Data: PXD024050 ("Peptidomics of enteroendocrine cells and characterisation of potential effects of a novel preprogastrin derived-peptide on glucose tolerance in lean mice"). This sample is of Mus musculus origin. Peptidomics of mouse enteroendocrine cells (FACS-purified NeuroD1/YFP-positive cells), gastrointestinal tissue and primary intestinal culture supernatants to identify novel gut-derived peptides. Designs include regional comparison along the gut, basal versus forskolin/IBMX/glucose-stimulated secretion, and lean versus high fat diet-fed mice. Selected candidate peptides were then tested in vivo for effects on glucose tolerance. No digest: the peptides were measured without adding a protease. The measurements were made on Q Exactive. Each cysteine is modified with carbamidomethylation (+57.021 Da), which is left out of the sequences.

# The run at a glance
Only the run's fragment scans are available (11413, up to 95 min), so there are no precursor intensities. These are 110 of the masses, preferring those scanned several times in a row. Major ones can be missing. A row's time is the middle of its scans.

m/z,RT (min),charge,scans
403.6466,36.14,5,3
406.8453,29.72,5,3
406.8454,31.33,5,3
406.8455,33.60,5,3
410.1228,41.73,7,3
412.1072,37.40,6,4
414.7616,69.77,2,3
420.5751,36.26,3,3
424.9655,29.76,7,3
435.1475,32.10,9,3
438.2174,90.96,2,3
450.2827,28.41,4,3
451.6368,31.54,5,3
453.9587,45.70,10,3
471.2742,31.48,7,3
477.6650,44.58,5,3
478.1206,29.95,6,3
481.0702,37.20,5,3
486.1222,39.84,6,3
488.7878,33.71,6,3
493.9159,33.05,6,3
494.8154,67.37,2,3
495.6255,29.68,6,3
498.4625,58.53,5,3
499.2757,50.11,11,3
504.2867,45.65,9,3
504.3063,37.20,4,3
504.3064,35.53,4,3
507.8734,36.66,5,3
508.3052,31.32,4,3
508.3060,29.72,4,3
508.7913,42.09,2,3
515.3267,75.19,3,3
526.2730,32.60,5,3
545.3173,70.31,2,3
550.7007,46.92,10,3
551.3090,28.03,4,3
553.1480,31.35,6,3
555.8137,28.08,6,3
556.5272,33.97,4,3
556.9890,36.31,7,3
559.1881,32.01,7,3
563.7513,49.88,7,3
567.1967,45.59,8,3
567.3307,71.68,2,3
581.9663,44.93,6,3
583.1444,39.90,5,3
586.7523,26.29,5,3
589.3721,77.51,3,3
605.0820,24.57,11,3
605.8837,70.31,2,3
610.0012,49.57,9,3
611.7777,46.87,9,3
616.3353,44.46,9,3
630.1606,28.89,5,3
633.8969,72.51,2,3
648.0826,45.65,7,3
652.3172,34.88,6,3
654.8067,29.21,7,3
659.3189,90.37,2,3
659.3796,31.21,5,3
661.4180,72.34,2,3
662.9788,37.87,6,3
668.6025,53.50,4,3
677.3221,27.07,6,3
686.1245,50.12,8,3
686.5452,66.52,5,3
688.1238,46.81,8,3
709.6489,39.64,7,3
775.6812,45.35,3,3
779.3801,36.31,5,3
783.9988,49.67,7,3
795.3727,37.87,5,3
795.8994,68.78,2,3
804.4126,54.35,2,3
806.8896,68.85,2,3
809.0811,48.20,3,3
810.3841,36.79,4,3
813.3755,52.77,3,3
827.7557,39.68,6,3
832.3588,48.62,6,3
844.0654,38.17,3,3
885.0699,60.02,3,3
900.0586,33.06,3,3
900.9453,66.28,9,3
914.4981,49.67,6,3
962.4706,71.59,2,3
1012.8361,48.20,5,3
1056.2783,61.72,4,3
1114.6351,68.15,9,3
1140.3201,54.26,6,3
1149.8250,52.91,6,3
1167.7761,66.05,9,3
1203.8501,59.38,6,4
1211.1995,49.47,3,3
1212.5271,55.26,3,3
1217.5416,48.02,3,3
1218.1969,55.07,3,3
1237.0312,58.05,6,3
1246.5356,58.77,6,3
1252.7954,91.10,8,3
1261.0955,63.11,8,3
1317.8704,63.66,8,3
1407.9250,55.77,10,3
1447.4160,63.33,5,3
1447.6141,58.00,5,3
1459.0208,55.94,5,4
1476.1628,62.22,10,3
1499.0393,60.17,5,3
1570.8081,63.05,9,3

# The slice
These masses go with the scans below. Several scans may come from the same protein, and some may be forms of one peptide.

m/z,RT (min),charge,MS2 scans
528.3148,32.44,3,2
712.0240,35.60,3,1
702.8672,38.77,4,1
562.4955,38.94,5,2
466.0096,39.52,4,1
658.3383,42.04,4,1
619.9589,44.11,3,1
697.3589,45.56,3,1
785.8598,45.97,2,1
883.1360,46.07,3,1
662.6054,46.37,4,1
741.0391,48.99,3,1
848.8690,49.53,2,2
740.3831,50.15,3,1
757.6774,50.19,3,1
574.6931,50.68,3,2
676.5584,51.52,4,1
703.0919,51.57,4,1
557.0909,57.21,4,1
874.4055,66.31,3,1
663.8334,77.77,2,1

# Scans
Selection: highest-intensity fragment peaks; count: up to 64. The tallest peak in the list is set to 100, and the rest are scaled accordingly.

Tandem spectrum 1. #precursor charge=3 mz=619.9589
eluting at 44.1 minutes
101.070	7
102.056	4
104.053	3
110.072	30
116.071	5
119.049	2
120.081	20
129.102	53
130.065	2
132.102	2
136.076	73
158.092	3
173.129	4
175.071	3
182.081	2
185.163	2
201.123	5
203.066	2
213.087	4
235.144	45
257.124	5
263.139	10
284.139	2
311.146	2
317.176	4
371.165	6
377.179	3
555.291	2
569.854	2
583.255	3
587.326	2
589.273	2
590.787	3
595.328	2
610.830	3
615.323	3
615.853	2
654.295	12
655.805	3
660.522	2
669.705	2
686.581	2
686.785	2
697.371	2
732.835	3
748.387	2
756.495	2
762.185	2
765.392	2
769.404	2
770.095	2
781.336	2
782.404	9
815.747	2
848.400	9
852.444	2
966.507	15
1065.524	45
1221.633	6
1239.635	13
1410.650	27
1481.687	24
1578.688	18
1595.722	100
ID: YVNATEDPWKANYRM
Confidence in the match: very high, 99%
Next best: none
Protein: S-formylglutathione hydrolase (Esd, Q9R0P3)
Annotated peaks:
| m/z | ion |
|---|---|
| 102.056 | E immonium |
| 104.053 | M immonium |
| 136.076 | Y immonium |
| 213.087 | internal DP |
| 235.144 | a(2) |
| 263.139 | b(2) |
| 284.139 | internal PW |
| 377.179 | b(3) |
| 583.255 | y(4) |
| 590.787 | y(9)(2+) |
| 654.295 | y(5) |
| 732.835 | y(12)-NH3(2+) |
| 782.404 | y(6) |
| 1065.524 | y(8) |
| 1410.650 | y(11) |
| 1481.687 | y(12) |
| 1578.688 | y(13)-NH3 |
| 1595.722 | y(13) |

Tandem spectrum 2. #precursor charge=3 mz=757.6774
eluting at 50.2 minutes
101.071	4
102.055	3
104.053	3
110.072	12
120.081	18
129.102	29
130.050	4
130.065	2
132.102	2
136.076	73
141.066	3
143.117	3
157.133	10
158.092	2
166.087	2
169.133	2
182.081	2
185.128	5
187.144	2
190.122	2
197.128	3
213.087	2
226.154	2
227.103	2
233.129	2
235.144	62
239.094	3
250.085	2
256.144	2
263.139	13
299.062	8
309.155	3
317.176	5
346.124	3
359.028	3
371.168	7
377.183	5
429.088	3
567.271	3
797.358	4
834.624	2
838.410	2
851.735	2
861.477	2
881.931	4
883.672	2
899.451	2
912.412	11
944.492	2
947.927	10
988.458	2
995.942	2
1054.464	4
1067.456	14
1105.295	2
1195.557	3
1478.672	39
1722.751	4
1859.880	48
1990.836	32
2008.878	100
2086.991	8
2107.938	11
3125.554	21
Compared with scan 1, this peptide measures about 413.16 Da heavier. Recurring here: that scan's b(2) and b(3). Shifted by that mass, divided by the ion's charge: scan 1's y(5) to 1067.456 (y(8) here), y(6) to 1195.557 (y(9) here), y(8) to 1478.672 (y(11) here), y(9)(2+) to 797.358 (y(12)(2+) here), y(13) to 2008.878 (y(16) here).
ID: YVNATEDPWKANYRMYSY
Confidence in the match: very high, 99%
Next best: none
Protein: S-formylglutathione hydrolase (Esd, Q9R0P3)
Annotated peaks:
| m/z | ion |
|---|---|
| 102.055 | E immonium |
| 104.053 | M immonium |
| 136.076 | Y immonium |
| 182.081 | y(1) |
| 213.087 | internal DP |
| 235.144 | a(2) |
| 263.139 | b(2) |
| 346.124 | internal TED |
| 377.183 | b(3) |
| 797.358 | y(12)(2+) |
| 912.412 | y(14)(2+) |
| 947.927 | y(15)(2+) |
| 995.942 | y(16)-H2O(2+) |
| 1054.464 | y(17)(2+) |
| 1067.456 | y(8) |
| 1195.557 | y(9) |
| 1478.672 | y(11) |
| 1722.751 | y(13) |
| 1990.836 | y(16)-H2O |
| 2008.878 | y(16) |
| 2107.938 | y(17) |

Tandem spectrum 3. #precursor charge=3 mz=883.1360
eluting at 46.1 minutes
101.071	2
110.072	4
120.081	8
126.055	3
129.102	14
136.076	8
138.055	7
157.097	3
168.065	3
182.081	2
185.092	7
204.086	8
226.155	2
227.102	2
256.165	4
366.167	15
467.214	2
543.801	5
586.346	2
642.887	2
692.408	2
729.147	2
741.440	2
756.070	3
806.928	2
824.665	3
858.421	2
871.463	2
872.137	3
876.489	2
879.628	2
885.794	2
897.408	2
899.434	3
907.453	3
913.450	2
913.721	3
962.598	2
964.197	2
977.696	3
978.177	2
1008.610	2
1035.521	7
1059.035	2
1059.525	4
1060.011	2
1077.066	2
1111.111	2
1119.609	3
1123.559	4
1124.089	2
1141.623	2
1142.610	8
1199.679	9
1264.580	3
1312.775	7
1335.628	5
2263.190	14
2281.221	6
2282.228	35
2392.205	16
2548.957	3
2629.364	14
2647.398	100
ID: VGVFKNGRVEIIANDQGNRITPSY
Confidence in the match: very high, 99%
Next best: none
Protein: Endoplasmic reticulum chaperone BiP (Hspa5, P20029)
Annotated peaks:
| m/z | ion |
|---|---|
| 101.071 | Q immonium |
| 120.081 | F immonium |
| 129.102 | a(2) |
| 136.076 | Y immonium |
| 157.097 | b(2) |
| 182.081 | y(1) |
| 256.165 | b(3) |
| 366.167 | y(3) |
| 467.214 | y(4) |
| 543.801 | b(10)(2+) |
| 692.408 | b(13)(2+) |
| 907.453 | y(8) |
| 1035.521 | y(9) |
| 1059.035 | y(19)(2+) |
| 1141.623 | b(21)(2+) |
| 1199.679 | b(11) |
| 1264.580 | y(11) |
| 1312.775 | b(12) |
| 1335.628 | y(12) |
| 2282.228 | b(21) |
| 2392.205 | y(21) |
| 2647.398 | p |

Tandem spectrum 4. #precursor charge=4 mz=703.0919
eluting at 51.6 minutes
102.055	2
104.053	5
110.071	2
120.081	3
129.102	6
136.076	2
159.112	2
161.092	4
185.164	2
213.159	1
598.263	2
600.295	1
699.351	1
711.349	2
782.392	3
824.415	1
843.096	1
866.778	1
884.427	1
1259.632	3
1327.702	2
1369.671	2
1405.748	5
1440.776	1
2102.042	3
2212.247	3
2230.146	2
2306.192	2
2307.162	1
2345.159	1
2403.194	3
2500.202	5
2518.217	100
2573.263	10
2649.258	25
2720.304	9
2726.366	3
ID: [Acetyl]-MDKNELVQKAKLAEQAERYDDMAA
Confidence in the match: high, 90%
Next best: none
Protein: 14-3-3 protein zeta/delta (Ywhaz, P63101)
Annotated peaks:
| m/z | ion |
|---|---|
| 102.055 | E immonium |
| 104.053 | M immonium |
| 136.076 | Y immonium |
| 161.092 | y(2) |
| 185.164 | internal LV-CO |
| 213.159 | internal LV |
| 1327.702 | b(11) |
| 1440.776 | b(12) |
| 2403.194 | b(20) |
| 2500.202 | b(21)-H2O |
| 2518.217 | b(21) |
| 2649.258 | b(22) |
| 2720.304 | b(23) |

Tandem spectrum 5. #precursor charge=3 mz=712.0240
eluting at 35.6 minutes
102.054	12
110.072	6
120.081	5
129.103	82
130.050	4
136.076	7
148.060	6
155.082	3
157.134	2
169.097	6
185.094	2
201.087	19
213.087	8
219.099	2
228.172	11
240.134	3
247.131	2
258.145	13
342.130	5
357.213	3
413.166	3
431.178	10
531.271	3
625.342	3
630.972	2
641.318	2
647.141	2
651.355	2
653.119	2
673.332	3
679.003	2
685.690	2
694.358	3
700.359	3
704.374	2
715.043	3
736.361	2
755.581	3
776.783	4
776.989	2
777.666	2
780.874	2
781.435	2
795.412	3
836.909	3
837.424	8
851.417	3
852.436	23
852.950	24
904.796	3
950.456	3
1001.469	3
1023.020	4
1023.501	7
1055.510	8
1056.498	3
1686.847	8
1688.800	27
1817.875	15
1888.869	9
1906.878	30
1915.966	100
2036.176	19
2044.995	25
ID: VKEFFNGKEPSRGINPDEA
Confidence in the match: high, 90%
Next best: none
Protein: Endoplasmic reticulum chaperone BiP (Hspa5, P20029)
Annotated peaks:
| m/z | ion |
|---|---|
| 102.054 | E immonium |
| 120.081 | F immonium |
| 201.087 | y(2)-H2O |
| 213.087 | internal PD |
| 219.099 | y(2) |
| 228.172 | b(2) |
| 240.134 | internal KE-H2O |
| 258.145 | internal KE |
| 342.130 | internal PDE |
| 357.213 | b(3) |
| 413.166 | y(4)-H2O |
| 431.178 | y(4) |
| 531.271 | b(9)-H2O(2+) |
| 625.342 | internal PSRGIN |
| 651.355 | b(5) |
| 679.003 | y(18)(3+) |
| 795.412 | b(14)(2+) |
| 852.436 | b(15)(2+) |
| 1023.020 | b(18)(2+) |
| 1055.510 | y(10) |
| 1686.847 | b(15)-NH3 |
| 1888.869 | y(17)-H2O |
| 1906.878 | y(17) |
| 1915.966 | b(17) |
| 2044.995 | b(18) |

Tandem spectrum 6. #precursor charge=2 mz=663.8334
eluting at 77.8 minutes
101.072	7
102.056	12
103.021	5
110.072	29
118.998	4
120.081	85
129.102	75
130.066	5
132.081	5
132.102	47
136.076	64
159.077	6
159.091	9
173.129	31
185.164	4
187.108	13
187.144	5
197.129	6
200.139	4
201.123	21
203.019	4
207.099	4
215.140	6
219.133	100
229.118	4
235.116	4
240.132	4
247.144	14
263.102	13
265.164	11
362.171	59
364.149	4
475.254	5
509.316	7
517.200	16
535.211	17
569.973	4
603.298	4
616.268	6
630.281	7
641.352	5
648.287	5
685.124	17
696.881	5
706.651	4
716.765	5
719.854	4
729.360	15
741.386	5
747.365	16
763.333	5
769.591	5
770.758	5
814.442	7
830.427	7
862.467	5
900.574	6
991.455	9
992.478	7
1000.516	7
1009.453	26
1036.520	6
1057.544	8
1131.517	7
ID: VFDLGGGTFDVSL
Confidence in the match: very high, 99%
Next best: none
Protein: Endoplasmic reticulum chaperone BiP (Hspa5, P20029)
Annotated peaks:
| m/z | ion |
|---|---|
| 120.081 | F immonium |
| 132.102 | y(1) |
| 159.077 | internal GT |
| 187.108 | internal VS |
| 201.123 | y(2)-H2O |
| 219.133 | y(2) |
| 229.118 | internal DL |
| 247.144 | b(2) |
| 263.102 | internal FD |
| 362.171 | b(3) |
| 364.149 | internal TFD |
| 475.254 | b(4) |
| 729.360 | b(8)-H2O |
| 747.365 | b(8) |
| 991.455 | b(10)-H2O |
| 1009.453 | b(10) |

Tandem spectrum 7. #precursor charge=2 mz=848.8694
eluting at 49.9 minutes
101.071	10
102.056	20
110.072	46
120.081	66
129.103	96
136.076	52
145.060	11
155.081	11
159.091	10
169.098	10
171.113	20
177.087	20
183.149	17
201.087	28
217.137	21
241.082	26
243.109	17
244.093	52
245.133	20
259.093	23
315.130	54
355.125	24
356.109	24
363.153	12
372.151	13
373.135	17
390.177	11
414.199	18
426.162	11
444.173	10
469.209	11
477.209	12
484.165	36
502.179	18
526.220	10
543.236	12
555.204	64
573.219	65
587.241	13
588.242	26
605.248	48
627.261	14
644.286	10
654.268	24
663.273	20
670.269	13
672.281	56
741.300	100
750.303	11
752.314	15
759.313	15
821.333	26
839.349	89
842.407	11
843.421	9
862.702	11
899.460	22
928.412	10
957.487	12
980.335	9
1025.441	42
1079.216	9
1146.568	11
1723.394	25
ID: EEDQAVSVSFGGQEGSA
Confidence in the match: very high, 99%
Next best: none
Protein: Alpha-defensin 22 (Defa22, Q8C1N8)
Annotated peaks:
| m/z | ion |
|---|---|
| 101.071 | Q immonium |
| 102.056 | a(1) |
| 120.081 | F immonium |
| 145.060 | internal GS |
| 171.113 | internal AV |
| 177.087 | y(2) |
| 241.082 | b(2)-H2O |
| 243.109 | internal GGQ |
| 244.093 | internal DQ |
| 259.093 | b(2) |
| 315.130 | internal DQA |
| 355.125 | internal EDQ-H2O |
| 356.109 | b(3)-H2O |
| 363.153 | y(4) |
| 372.151 | internal GGQE |
| 373.135 | internal EDQ |
| 390.177 | internal FGGQ |
| 414.199 | internal DQAV |
| 444.173 | internal EDQA |
| 484.165 | b(4)-H2O |
| 502.179 | b(4) |
| 555.204 | b(5)-H2O |
| 573.219 | b(5) |
| 587.241 | y(7)-H2O |
| 605.248 | y(7) |
| 644.286 | a(6) |
| 654.268 | b(6)-H2O |
| 672.281 | b(6) |
| 741.300 | b(7)-H2O |
| 752.314 | y(8) |
| 759.313 | b(7) |
| 821.333 | y(9)-H2O |
| 839.349 | y(9) |
| 1025.441 | y(11) |

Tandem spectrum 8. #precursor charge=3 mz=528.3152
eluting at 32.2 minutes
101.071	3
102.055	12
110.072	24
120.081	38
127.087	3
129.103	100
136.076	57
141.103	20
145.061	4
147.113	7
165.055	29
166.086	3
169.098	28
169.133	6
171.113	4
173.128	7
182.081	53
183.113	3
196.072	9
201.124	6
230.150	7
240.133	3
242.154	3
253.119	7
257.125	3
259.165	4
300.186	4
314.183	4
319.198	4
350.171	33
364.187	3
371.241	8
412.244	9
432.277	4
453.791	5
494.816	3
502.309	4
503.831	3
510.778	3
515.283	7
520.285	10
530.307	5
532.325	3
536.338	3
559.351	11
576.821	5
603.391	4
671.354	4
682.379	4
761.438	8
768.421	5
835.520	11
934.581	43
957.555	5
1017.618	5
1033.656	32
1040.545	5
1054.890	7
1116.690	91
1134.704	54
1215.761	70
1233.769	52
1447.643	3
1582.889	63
ID: LGKKVTHAVVTVPAY
Confidence in the match: very high, 99%
Next best: none
Protein: Endoplasmic reticulum chaperone BiP (Hspa5, P20029)
Annotated peaks:
| m/z | ion |
|---|---|
| 110.072 | H immonium |
| 136.076 | Y immonium |
| 141.103 | b(3)-H2O(2+) |
| 169.098 | internal PA |
| 171.113 | b(2) |
| 173.128 | internal VT-CO |
| 182.081 | y(1) |
| 183.113 | internal VT-H2O |
| 201.124 | internal VT |
| 253.119 | y(2) |
| 350.171 | y(3) |
| 520.285 | y(10)-H2O(2+) |
| 559.351 | b(11)-NH3(2+) |
| 835.520 | b(8) |
| 934.581 | b(9) |
| 1033.656 | b(10) |
| 1116.690 | b(11)-H2O |
| 1134.704 | b(11) |
| 1215.761 | b(12)-H2O |
| 1233.769 | b(12) |

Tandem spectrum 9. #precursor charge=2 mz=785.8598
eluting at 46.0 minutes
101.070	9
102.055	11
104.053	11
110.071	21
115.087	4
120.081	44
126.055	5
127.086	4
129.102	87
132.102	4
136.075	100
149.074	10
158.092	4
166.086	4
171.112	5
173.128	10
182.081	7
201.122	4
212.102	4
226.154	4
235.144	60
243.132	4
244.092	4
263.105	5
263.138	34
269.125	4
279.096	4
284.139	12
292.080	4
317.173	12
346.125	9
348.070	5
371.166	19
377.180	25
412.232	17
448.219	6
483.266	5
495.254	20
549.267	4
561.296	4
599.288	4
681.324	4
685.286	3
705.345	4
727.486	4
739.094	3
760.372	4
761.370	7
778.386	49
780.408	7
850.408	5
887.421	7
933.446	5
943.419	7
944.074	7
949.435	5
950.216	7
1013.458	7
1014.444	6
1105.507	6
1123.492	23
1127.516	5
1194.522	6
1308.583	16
Against scan 1, this peptide measures about 287.15 Da lighter. Shared peaks include that scan's b(2) and b(3). Shifted by that mass: that scan's y(6) to 495.254 (y(4) here), y(8) to 778.386 (y(6) here), y(11) to 1123.492 (y(9) here), y(13) to 1308.583 (y(11) here).
ID: YVNATEDPWKANY
Confidence in the match: very high, 99%
Next best: none
Protein: S-formylglutathione hydrolase (Esd, Q9R0P3)
Annotated peaks:
| m/z | ion |
|---|---|
| 102.055 | E immonium |
| 136.075 | Y immonium |
| 182.081 | y(1) |
| 235.144 | a(2) |
| 263.138 | b(2) |
| 279.096 | y(2)-NH3 |
| 284.139 | internal PW |
| 346.125 | internal TED |
| 377.180 | b(3) |
| 412.232 | internal PWK |
| 448.219 | b(4) |
| 495.254 | y(4) |
| 549.267 | b(5) |
| 778.386 | y(6) |
| 1123.492 | y(9) |
| 1308.583 | y(11) |

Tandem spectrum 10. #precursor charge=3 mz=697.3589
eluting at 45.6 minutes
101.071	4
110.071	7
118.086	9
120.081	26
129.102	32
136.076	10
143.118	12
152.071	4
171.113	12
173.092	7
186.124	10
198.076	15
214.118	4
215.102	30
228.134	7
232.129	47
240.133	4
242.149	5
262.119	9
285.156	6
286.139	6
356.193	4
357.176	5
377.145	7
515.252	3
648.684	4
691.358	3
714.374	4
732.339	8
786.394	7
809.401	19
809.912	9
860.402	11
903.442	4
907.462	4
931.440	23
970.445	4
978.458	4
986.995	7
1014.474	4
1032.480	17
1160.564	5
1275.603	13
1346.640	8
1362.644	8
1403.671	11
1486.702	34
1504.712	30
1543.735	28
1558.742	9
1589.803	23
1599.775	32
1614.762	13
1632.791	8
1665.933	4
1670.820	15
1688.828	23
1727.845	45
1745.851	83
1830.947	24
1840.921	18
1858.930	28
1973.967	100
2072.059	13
ID: FNDAQRQATKDAGTIAGLNV
Confidence in the match: very high, 99%
Next best: none
Protein: Endoplasmic reticulum chaperone BiP (Hspa5, P20029)
Annotated peaks:
| m/z | ion |
|---|---|
| 101.071 | Q immonium |
| 118.086 | y(1) |
| 120.081 | F immonium |
| 143.118 | internal GL-CO |
| 171.113 | internal GL |
| 173.092 | internal AT |
| 214.118 | y(2)-H2O |
| 215.102 | y(2)-NH3 |
| 228.134 | internal LN |
| 232.129 | y(2) |
| 242.149 | internal IAG |
| 262.119 | b(2) |
| 285.156 | internal GLN |
| 356.193 | internal AGLN |
| 377.145 | b(3) |
| 691.358 | p-H2O(3+) |
| 732.339 | b(6) |
| 809.401 | b(15)(2+) |
| 860.402 | b(7) |
| 903.442 | a(8) |
| 931.440 | b(8) |
| 986.995 | b(19)(2+) |
| 1014.474 | b(9)-H2O |
| 1032.480 | b(9) |
| 1160.564 | b(10) |
| 1275.603 | b(11) |
| 1346.640 | b(12) |
| 1403.671 | b(13) |
| 1486.702 | b(14)-H2O |
| 1504.712 | b(14) |
| 1599.775 | b(15)-H2O |
| 1670.820 | b(16)-H2O |
| 1688.828 | b(16) |
| 1727.845 | b(17)-H2O |
| 1745.851 | b(17) |
| 1830.947 | a(18) |
| 1840.921 | b(18)-H2O |
| 1858.930 | b(18) |

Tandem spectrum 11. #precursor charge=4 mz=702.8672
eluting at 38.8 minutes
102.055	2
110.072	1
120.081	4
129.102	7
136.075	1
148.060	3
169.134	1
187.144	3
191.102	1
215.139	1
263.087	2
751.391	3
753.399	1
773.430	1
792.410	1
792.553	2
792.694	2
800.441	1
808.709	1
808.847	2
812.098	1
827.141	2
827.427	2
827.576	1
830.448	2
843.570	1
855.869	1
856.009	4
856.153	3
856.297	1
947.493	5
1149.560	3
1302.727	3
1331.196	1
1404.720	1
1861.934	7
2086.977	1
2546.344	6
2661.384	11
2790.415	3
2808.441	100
ID: FRSTMKPVQKVLEDSDLKKSDIDE
Confidence in the match: high, 90%
Next best: none
Protein: Endoplasmic reticulum chaperone BiP (Hspa5, P20029)
Annotated peaks:
| m/z | ion |
|---|---|
| 102.055 | E immonium |
| 120.081 | F immonium |
| 148.060 | y(1) |
| 263.087 | y(2) |
| 751.391 | b(6) |
| 773.430 | b(20)(3+) |
| 830.448 | b(14)(2+) |
| 947.493 | y(8) |
| 1149.560 | y(10) |
| 1302.727 | b(11) |
| 1331.196 | b(23)(2+) |
| 1404.720 | p(2+) |
| 1861.934 | b(16) |
| 2546.344 | b(22) |
| 2661.384 | b(23) |
| 2808.441 | p |

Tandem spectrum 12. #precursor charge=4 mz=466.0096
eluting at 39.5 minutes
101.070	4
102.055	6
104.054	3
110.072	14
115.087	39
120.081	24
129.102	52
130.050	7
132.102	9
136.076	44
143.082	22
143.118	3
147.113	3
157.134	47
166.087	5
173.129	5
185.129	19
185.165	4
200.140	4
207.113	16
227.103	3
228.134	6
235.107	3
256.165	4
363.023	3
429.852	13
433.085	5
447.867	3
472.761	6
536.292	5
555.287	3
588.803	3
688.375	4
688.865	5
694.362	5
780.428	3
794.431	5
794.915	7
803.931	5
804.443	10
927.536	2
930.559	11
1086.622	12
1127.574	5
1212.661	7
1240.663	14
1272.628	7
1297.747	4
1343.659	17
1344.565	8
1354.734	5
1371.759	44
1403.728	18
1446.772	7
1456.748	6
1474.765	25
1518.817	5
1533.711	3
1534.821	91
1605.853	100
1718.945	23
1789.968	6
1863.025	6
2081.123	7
ID: AAIAYGLDKREGEKNIL
Confidence in the match: high, 90%
Next best: none
Protein: Endoplasmic reticulum chaperone BiP (Hspa5, P20029)
Annotated peaks:
| m/z | ion |
|---|---|
| 102.055 | E immonium |
| 115.087 | a(2) |
| 132.102 | y(1) |
| 136.076 | Y immonium |
| 143.082 | b(2) |
| 157.134 | internal AI-CO |
| 185.129 | internal AI |
| 200.140 | internal NI-CO |
| 207.113 | internal AY-CO |
| 228.134 | internal NI |
| 235.107 | internal AY |
| 256.165 | b(3) |
| 794.431 | y(14)-H2O(2+) |
| 794.915 | y(14)-NH3(2+) |
| 1086.622 | y(9) |
| 1354.734 | y(12)-NH3 |
| 1371.759 | y(12) |
| 1534.821 | y(13) |
| 1605.853 | y(14) |
| 1718.945 | y(15) |
| 1789.968 | y(16) |

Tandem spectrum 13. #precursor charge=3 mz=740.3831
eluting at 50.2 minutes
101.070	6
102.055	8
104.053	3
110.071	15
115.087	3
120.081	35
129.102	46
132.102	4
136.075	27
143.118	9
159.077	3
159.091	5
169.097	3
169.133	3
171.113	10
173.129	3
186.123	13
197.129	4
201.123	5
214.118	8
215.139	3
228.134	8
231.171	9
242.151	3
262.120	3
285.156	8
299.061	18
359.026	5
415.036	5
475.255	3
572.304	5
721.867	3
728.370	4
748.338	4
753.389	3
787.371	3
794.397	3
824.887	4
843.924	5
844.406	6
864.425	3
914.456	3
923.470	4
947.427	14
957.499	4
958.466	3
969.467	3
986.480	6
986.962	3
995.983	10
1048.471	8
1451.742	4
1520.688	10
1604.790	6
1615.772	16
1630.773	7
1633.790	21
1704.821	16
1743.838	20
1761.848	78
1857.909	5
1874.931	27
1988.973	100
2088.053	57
ID: FNDSQRQATKDAGTIAGLNVL
Confidence in the match: very high, 99%
Next best: none
Protein: Heat shock cognate 71 kDa protein (Hspa8, P63017)
Annotated peaks:
| m/z | ion |
|---|---|
| 101.070 | Q immonium |
| 120.081 | F immonium |
| 132.102 | y(1) |
| 143.118 | internal GL-CO |
| 159.077 | internal GT |
| 171.113 | internal GL |
| 186.123 | internal NV-CO |
| 197.129 | internal TI-H2O |
| 214.118 | internal NV |
| 215.139 | internal TI |
| 228.134 | internal LN |
| 231.171 | y(2) |
| 242.151 | internal IAG |
| 262.120 | b(2) |
| 285.156 | internal GLN |
| 748.338 | b(6) |
| 843.924 | b(16)-H2O(2+) |
| 844.406 | b(16)-NH3(2+) |
| 947.427 | b(8) |
| 986.480 | b(19)-NH3(2+) |
| 1048.471 | b(9) |
| 1520.688 | b(14) |
| 1615.772 | b(15)-H2O |
| 1633.790 | b(15) |
| 1704.821 | b(16) |
| 1743.838 | b(17)-H2O |
| 1761.848 | b(17) |
| 1857.909 | b(18)-NH3 |
| 1874.931 | b(18) |
| 1988.973 | b(19) |
| 2088.053 | b(20) |

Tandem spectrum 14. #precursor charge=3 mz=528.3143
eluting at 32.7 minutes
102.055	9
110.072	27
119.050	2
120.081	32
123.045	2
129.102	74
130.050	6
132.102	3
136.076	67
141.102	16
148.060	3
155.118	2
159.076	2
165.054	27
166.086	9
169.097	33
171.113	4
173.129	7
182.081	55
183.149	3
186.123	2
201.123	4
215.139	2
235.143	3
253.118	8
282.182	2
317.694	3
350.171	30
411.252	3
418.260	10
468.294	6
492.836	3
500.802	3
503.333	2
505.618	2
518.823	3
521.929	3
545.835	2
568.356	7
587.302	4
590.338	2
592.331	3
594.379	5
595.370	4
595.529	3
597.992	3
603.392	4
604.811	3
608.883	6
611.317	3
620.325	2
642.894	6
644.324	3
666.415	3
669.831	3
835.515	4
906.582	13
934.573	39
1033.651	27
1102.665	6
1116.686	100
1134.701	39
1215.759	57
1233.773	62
Same precursor as scan 8. Recurring here: scan 8's b(2), b(8), b(10), b(11), b(12), y(1), y(2) and y(3).
ID: LGKKVTHAVVTVPAY
Confidence in the match: very high, 99%
Next best: none
Protein: Endoplasmic reticulum chaperone BiP (Hspa5, P20029)
Annotated peaks:
| m/z | ion |
|---|---|
| 110.072 | H immonium |
| 136.076 | Y immonium |
| 141.102 | b(3)-H2O(2+) |
| 169.097 | internal PA |
| 171.113 | b(2) |
| 173.129 | internal VT-CO |
| 182.081 | y(1) |
| 186.123 | internal GK |
| 201.123 | internal VT |
| 253.118 | y(2) |
| 282.182 | b(3)-NH3 |
| 350.171 | y(3) |
| 418.260 | b(8)(2+) |
| 835.515 | b(8) |
| 1033.651 | b(10) |
| 1116.686 | b(11)-H2O |
| 1134.701 | b(11) |
| 1215.759 | b(12)-H2O |
| 1233.773 | b(12) |

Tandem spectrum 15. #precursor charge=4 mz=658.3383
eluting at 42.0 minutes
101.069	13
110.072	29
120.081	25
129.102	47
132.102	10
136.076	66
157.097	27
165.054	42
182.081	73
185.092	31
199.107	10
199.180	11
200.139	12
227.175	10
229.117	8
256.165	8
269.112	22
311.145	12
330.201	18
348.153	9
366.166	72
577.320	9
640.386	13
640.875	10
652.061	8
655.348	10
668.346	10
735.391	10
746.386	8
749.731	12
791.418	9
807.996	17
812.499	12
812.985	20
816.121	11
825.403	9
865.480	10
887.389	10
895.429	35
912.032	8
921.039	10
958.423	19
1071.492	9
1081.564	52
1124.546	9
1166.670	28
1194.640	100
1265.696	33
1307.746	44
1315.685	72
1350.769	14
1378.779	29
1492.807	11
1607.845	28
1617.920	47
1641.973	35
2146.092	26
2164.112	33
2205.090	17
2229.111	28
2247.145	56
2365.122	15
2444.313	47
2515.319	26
ID: VGVFQHGKVEIIANDQGNRTTPSY
Confidence in the match: very high, 99%
Next best: none
Protein: Heat shock cognate 71 kDa protein (Hspa8, P63017) (or a close relative)
Annotated peaks:
| m/z | ion |
|---|---|
| 101.069 | Q immonium |
| 110.072 | H immonium |
| 120.081 | F immonium |
| 129.102 | a(2) |
| 136.076 | Y immonium |
| 157.097 | b(2) |
| 182.081 | y(1) |
| 185.092 | internal PS |
| 199.107 | internal TP |
| 199.180 | internal II-CO |
| 227.175 | internal II |
| 229.117 | internal VE |
| 256.165 | b(3) |
| 269.112 | y(2) |
| 348.153 | y(3)-H2O |
| 366.166 | y(3) |
| 668.346 | b(6) |
| 825.403 | y(22)(3+) |
| 895.429 | y(8) |
| 1081.564 | b(10) |
| 1166.670 | a(11) |
| 1194.640 | b(11) |
| 1307.746 | b(12) |
| 1378.779 | b(13) |
| 1492.807 | b(14) |
| 1607.845 | b(15) |
| 2146.092 | b(20)-H2O |
| 2164.112 | b(20) |
| 2247.145 | b(21)-H2O |

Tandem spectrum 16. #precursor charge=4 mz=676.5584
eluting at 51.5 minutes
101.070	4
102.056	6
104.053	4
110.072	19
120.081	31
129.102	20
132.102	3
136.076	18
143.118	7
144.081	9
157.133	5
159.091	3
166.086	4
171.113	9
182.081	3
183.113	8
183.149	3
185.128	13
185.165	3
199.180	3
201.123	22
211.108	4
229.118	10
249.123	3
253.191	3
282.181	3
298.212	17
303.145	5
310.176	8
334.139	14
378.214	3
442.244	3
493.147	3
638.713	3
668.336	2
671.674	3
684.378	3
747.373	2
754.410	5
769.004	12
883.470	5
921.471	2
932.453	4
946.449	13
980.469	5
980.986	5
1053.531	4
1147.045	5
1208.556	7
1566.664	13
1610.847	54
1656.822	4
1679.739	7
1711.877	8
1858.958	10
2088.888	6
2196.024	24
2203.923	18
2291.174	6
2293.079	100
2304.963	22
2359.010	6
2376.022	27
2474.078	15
ID: EVVATNGDTHLGGEDFDQRVMEHF
Confidence in the match: high, 90%
Next best: none
Protein: Endoplasmic reticulum chaperone BiP (Hspa5, P20029)
Annotated peaks:
| m/z | ion |
|---|---|
| 101.070 | Q immonium |
| 102.056 | a(1) |
| 104.053 | M immonium |
| 110.072 | H immonium |
| 120.081 | F immonium |
| 166.086 | y(1) |
| 201.123 | a(2) |
| 211.108 | b(2)-H2O |
| 229.118 | b(2) |
| 303.145 | y(2) |
| 310.176 | b(3)-H2O |
| 769.004 | y(20)(3+) |
| 946.449 | y(7) |
| 1208.556 | y(9) |
| 1566.664 | y(13) |
| 1679.739 | y(14) |
| 2203.923 | y(19) |
| 2304.963 | y(20) |
| 2359.010 | y(21)-NH3 |
| 2376.022 | y(21) |

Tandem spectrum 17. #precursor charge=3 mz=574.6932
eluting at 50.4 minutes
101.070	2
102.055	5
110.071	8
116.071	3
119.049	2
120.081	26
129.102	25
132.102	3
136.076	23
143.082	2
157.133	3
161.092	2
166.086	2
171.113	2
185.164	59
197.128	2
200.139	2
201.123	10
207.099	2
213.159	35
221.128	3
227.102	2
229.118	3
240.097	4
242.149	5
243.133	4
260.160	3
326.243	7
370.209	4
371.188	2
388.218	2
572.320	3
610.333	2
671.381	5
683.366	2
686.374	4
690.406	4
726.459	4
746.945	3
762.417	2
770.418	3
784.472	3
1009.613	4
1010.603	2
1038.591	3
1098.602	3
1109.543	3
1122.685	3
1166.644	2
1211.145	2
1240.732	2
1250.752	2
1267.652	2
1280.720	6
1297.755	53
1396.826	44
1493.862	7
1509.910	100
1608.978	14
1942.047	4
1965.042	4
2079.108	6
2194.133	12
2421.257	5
ID: IVLVGGSTRIPKIQQL
Confidence in the match: very high, 99%
Next best: none
Protein: Endoplasmic reticulum chaperone BiP (Hspa5, P20029)
Annotated peaks:
| m/z | ion |
|---|---|
| 101.070 | Q immonium |
| 132.102 | y(1) |
| 185.164 | a(2) |
| 213.159 | b(2) |
| 242.149 | y(2)-H2O |
| 243.133 | y(2)-NH3 |
| 260.160 | y(2) |
| 326.243 | b(3) |
| 370.209 | y(3)-H2O |
| 371.188 | y(3)-NH3 |
| 388.218 | y(3) |
| 690.406 | y(13)-NH3(2+) |
| 746.945 | y(14)-NH3(2+) |
| 1240.732 | y(11) |
| 1280.720 | y(12)-NH3 |
| 1297.755 | y(12) |
| 1396.826 | y(13) |
| 1509.910 | y(14) |
| 1608.978 | y(15) |

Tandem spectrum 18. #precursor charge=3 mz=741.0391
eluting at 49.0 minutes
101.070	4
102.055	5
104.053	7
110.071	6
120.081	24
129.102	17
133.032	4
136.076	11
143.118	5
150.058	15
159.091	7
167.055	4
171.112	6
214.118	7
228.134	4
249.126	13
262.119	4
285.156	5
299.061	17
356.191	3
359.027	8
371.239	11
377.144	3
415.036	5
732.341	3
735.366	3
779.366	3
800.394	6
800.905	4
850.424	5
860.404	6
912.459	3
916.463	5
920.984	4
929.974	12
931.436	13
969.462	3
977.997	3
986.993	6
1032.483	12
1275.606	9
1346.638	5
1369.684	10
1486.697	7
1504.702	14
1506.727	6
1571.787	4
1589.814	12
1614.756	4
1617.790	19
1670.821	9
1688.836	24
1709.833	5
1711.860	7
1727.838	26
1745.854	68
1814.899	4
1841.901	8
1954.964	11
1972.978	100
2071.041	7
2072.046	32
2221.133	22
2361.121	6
Against scan 10, this peptide measures about 131.04 Da heavier. The peaks in common include scan 10's b(8), b(9), b(11), b(12), b(14), b(16), b(17) and b(19)(2+). Moved by the same mass: that scan's y(1) to 249.126 (y(2) here).
ID: FNDAQRQATKDAGTIAGLNVM
Confidence in the match: very high, 99%
Next best: none
Protein: Endoplasmic reticulum chaperone BiP (Hspa5, P20029)
Annotated peaks:
| m/z | ion |
|---|---|
| 101.070 | Q immonium |
| 104.053 | M immonium |
| 120.081 | F immonium |
| 143.118 | internal GL-CO |
| 150.058 | y(1) |
| 171.112 | internal GL |
| 214.118 | internal NV |
| 228.134 | internal LN |
| 249.126 | y(2) |
| 262.119 | b(2) |
| 285.156 | internal GLN |
| 356.191 | internal AGLN |
| 377.144 | b(3) |
| 732.341 | b(6) |
| 735.366 | p-NH3(3+) |
| 800.394 | b(15)-H2O(2+) |
| 860.404 | b(7) |
| 929.974 | b(18)(2+) |
| 931.436 | b(8) |
| 986.993 | b(19)(2+) |
| 1032.483 | b(9) |
| 1275.606 | b(11) |
| 1346.638 | b(12) |
| 1486.697 | b(14)-H2O |
| 1504.702 | b(14) |
| 1617.790 | b(15) |
| 1670.821 | b(16)-H2O |
| 1688.836 | b(16) |
| 1727.838 | b(17)-H2O |
| 1745.854 | b(17) |
| 1841.901 | b(18)-NH3 |
| 1954.964 | b(19)-H2O |
| 1972.978 | b(19) |
| 2072.046 | b(20) |

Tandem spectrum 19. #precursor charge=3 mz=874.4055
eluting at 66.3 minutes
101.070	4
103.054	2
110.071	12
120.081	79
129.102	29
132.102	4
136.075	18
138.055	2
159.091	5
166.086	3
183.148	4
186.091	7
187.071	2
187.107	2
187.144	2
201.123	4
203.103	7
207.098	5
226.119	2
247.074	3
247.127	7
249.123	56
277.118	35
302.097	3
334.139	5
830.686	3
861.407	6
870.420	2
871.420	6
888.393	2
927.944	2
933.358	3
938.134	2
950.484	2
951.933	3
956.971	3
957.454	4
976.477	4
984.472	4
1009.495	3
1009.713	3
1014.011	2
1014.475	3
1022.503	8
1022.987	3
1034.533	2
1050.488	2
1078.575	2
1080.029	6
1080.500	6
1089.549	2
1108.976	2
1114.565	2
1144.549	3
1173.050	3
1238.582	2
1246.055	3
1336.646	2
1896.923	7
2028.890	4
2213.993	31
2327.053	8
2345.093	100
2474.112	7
ID: FEGEDFSETLTRAKFEELNMDL
Confidence in the match: high, 90%
Next best: none
Protein: Endoplasmic reticulum chaperone BiP (Hspa5, P20029)
Annotated peaks:
| m/z | ion |
|---|---|
| 120.081 | F immonium |
| 132.102 | y(1) |
| 187.071 | internal EG |
| 247.074 | internal MD |
| 247.127 | y(2) |
| 249.123 | a(2) |
| 277.118 | b(2) |
| 302.097 | internal GED |
| 334.139 | b(3) |
| 1022.503 | y(17)(2+) |
| 1080.029 | y(18)(2+) |
| 1144.549 | y(19)(2+) |
| 1173.050 | y(20)(2+) |
| 1896.923 | y(16) |
| 2345.093 | y(20) |
| 2474.112 | y(21) |

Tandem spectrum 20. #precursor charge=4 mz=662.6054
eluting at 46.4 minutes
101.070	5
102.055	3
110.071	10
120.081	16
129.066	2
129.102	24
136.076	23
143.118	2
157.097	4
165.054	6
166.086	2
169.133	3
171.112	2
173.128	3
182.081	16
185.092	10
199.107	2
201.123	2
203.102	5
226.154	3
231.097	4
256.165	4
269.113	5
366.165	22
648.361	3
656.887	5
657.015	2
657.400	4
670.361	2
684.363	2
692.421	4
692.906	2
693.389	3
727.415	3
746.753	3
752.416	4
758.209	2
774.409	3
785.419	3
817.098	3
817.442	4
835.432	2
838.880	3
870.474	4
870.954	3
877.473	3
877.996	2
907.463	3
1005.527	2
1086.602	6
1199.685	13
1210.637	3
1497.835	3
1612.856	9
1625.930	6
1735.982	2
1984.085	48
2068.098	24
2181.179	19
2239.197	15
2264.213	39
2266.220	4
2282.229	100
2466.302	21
The same neutral mass as scan 3, in a different charge state and at about the same time. Shared peaks include scan 3's b(2), b(3), b(11), b(21), y(1), y(3) and y(8).
ID: VGVFKNGRVEIIANDQGNRITPSY
Confidence in the match: very high, 99%
Next best: none
Protein: Endoplasmic reticulum chaperone BiP (Hspa5, P20029)
Annotated peaks:
| m/z | ion |
|---|---|
| 101.070 | Q immonium |
| 102.055 | E immonium |
| 120.081 | F immonium |
| 129.102 | a(2) |
| 136.076 | Y immonium |
| 157.097 | b(2) |
| 171.112 | internal TP-CO |
| 182.081 | y(1) |
| 185.092 | internal PS |
| 199.107 | internal TP |
| 256.165 | b(3) |
| 269.113 | y(2) |
| 366.165 | y(3) |
| 656.887 | b(12)(2+) |
| 907.463 | y(8) |
| 1086.602 | b(10) |
| 1199.685 | b(11) |
| 2068.098 | b(19) |
| 2181.179 | b(20) |
| 2264.213 | b(21)-H2O |
| 2282.229 | b(21) |
| 2466.302 | b(23) |

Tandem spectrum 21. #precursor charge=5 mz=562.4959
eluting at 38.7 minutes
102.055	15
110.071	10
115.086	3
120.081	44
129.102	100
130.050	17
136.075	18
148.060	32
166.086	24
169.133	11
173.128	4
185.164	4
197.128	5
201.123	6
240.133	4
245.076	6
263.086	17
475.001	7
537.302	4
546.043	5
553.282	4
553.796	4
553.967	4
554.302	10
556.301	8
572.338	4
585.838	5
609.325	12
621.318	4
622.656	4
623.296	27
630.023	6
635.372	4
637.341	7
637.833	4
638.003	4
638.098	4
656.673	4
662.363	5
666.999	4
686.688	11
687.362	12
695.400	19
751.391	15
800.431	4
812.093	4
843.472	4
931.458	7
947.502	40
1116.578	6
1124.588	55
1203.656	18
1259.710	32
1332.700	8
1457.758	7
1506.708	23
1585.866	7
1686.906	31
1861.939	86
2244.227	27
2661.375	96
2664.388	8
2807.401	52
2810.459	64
The same neutral mass as scan 11, at another charge and at about the same time. The peaks in common include scan 11's b(6), b(16), b(23), y(1) and y(2).
ID: FRSTMKPVQKVLEDSDLKKSDIDE
Confidence in the match: high, 90%
Next best: none
Protein: Endoplasmic reticulum chaperone BiP (Hspa5, P20029)
Annotated peaks:
| m/z | ion |
|---|---|
| 102.055 | E immonium |
| 120.081 | F immonium |
| 130.050 | y(1)-H2O |
| 148.060 | y(1) |
| 169.133 | internal PV-CO |
| 197.128 | internal PV |
| 245.076 | y(2)-H2O |
| 263.086 | y(2) |
| 553.967 | b(14)(3+) |
| 621.318 | b(16)(3+) |
| 623.296 | b(5) |
| 686.688 | y(18)(3+) |
| 751.391 | b(6) |
| 931.458 | y(16)(2+) |
| 947.502 | b(8) |
| 1203.656 | b(10) |
| 1506.708 | y(13) |
| 1861.939 | b(16) |
| 2661.375 | b(23) |

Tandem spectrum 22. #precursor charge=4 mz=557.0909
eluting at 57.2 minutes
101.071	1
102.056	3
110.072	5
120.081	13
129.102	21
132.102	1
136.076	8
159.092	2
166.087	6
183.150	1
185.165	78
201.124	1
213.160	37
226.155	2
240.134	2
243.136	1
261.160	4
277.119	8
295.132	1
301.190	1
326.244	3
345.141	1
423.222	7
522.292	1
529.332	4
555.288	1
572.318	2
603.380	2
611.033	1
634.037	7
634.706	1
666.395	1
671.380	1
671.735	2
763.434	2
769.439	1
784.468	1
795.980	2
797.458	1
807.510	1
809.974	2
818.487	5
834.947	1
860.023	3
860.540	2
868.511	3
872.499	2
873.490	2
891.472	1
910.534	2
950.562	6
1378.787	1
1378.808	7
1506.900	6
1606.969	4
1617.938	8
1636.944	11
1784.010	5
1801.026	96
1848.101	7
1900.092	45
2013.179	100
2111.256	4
Relative to scan 17, this peptide measures about 503.28 Da heavier. Recurring here: scan 17's b(2) and b(3). Shifted by that mass: that scan's y(2) to 763.434 (y(6) here), y(12) to 1801.026 (y(16) here), y(13) to 1900.092 (y(17) here), y(14) to 2013.179 (y(18) here).
ID: IVLVGGSTRIPKIQQLVKEF
Confidence in the match: very high, 99%
Next best: none
Protein: Endoplasmic reticulum chaperone BiP (Hspa5, P20029)
Annotated peaks:
| m/z | ion |
|---|---|
| 101.071 | Q immonium |
| 102.056 | E immonium |
| 120.081 | F immonium |
| 166.087 | y(1) |
| 185.165 | a(2) |
| 213.160 | b(2) |
| 226.155 | internal PK |
| 277.119 | y(2)-H2O |
| 295.132 | y(2) |
| 326.244 | b(3) |
| 423.222 | y(3) |
| 522.292 | y(4) |
| 634.037 | y(17)(3+) |
| 671.735 | y(18)(3+) |
| 763.434 | y(6) |
| 795.980 | b(15)(2+) |
| 872.499 | y(15)(2+) |
| 873.490 | y(7)-H2O |
| 950.562 | y(17)(2+) |
| 1784.010 | y(16)-NH3 |
| 1801.026 | y(16) |
| 1900.092 | y(17) |
| 2013.179 | y(18) |

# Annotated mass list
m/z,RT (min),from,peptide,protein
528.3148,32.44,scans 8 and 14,LGKKVTHAVVTVPAY,Hspa5
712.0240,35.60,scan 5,VKEFFNGKEPSRGINPDEA,Hspa5
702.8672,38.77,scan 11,FRSTMKPVQKVLEDSDLKKSDIDE,Hspa5
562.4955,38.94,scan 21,FRSTMKPVQKVLEDSDLKKSDIDE,Hspa5
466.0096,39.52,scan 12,AAIAYGLDKREGEKNIL,Hspa5
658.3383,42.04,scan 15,VGVFQHGKVEIIANDQGNRTTPSY,Hspa8 (or a close relative)
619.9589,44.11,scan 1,YVNATEDPWKANYRM,Esd
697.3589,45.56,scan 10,FNDAQRQATKDAGTIAGLNV,Hspa5
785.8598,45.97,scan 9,YVNATEDPWKANY,Esd
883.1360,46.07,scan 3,VGVFKNGRVEIIANDQGNRITPSY,Hspa5
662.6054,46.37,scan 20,VGVFKNGRVEIIANDQGNRITPSY,Hspa5
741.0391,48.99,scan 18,FNDAQRQATKDAGTIAGLNVM,Hspa5
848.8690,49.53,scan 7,EEDQAVSVSFGGQEGSA,Defa22
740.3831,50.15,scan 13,FNDSQRQATKDAGTIAGLNVL,Hspa8
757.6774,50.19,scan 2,YVNATEDPWKANYRMYSY,Esd
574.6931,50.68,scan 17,IVLVGGSTRIPKIQQL,Hspa5
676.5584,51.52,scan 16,EVVATNGDTHLGGEDFDQRVMEHF,Hspa5
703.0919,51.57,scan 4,[Acetyl]-MDKNELVQKAKLAEQAERYDDMAA,Ywhaz
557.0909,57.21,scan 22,IVLVGGSTRIPKIQQLVKEF,Hspa5
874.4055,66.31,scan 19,FEGEDFSETLTRAKFEELNMDL,Hspa5
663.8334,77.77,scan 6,VFDLGGGTFDVSL,Hspa5

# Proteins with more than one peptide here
- Scans 1, 2 and 9: 3 peptides of S-formylglutathione hydrolase (Esd, Q9R0P3). These scans cover residues 106-123 of its 282 residues.
- Scans 3, 5, 6, 8, 10, 11, 12, 14, 16, 17, 18, 19, 20, 21 and 22: 12 peptides of Endoplasmic reticulum chaperone BiP (Hspa5, P20029). These scans cover residues 43-66, 162-197, 206-235, 244-267 and 314-394 of its 655 residues.
- Scans 13 and 15: 2 peptides of Heat shock cognate 71 kDa protein (Hspa8, P63017). These scans cover residues 18-41 and 150-170 of its 646 residues. 1 of the peptides could also come from a close relative.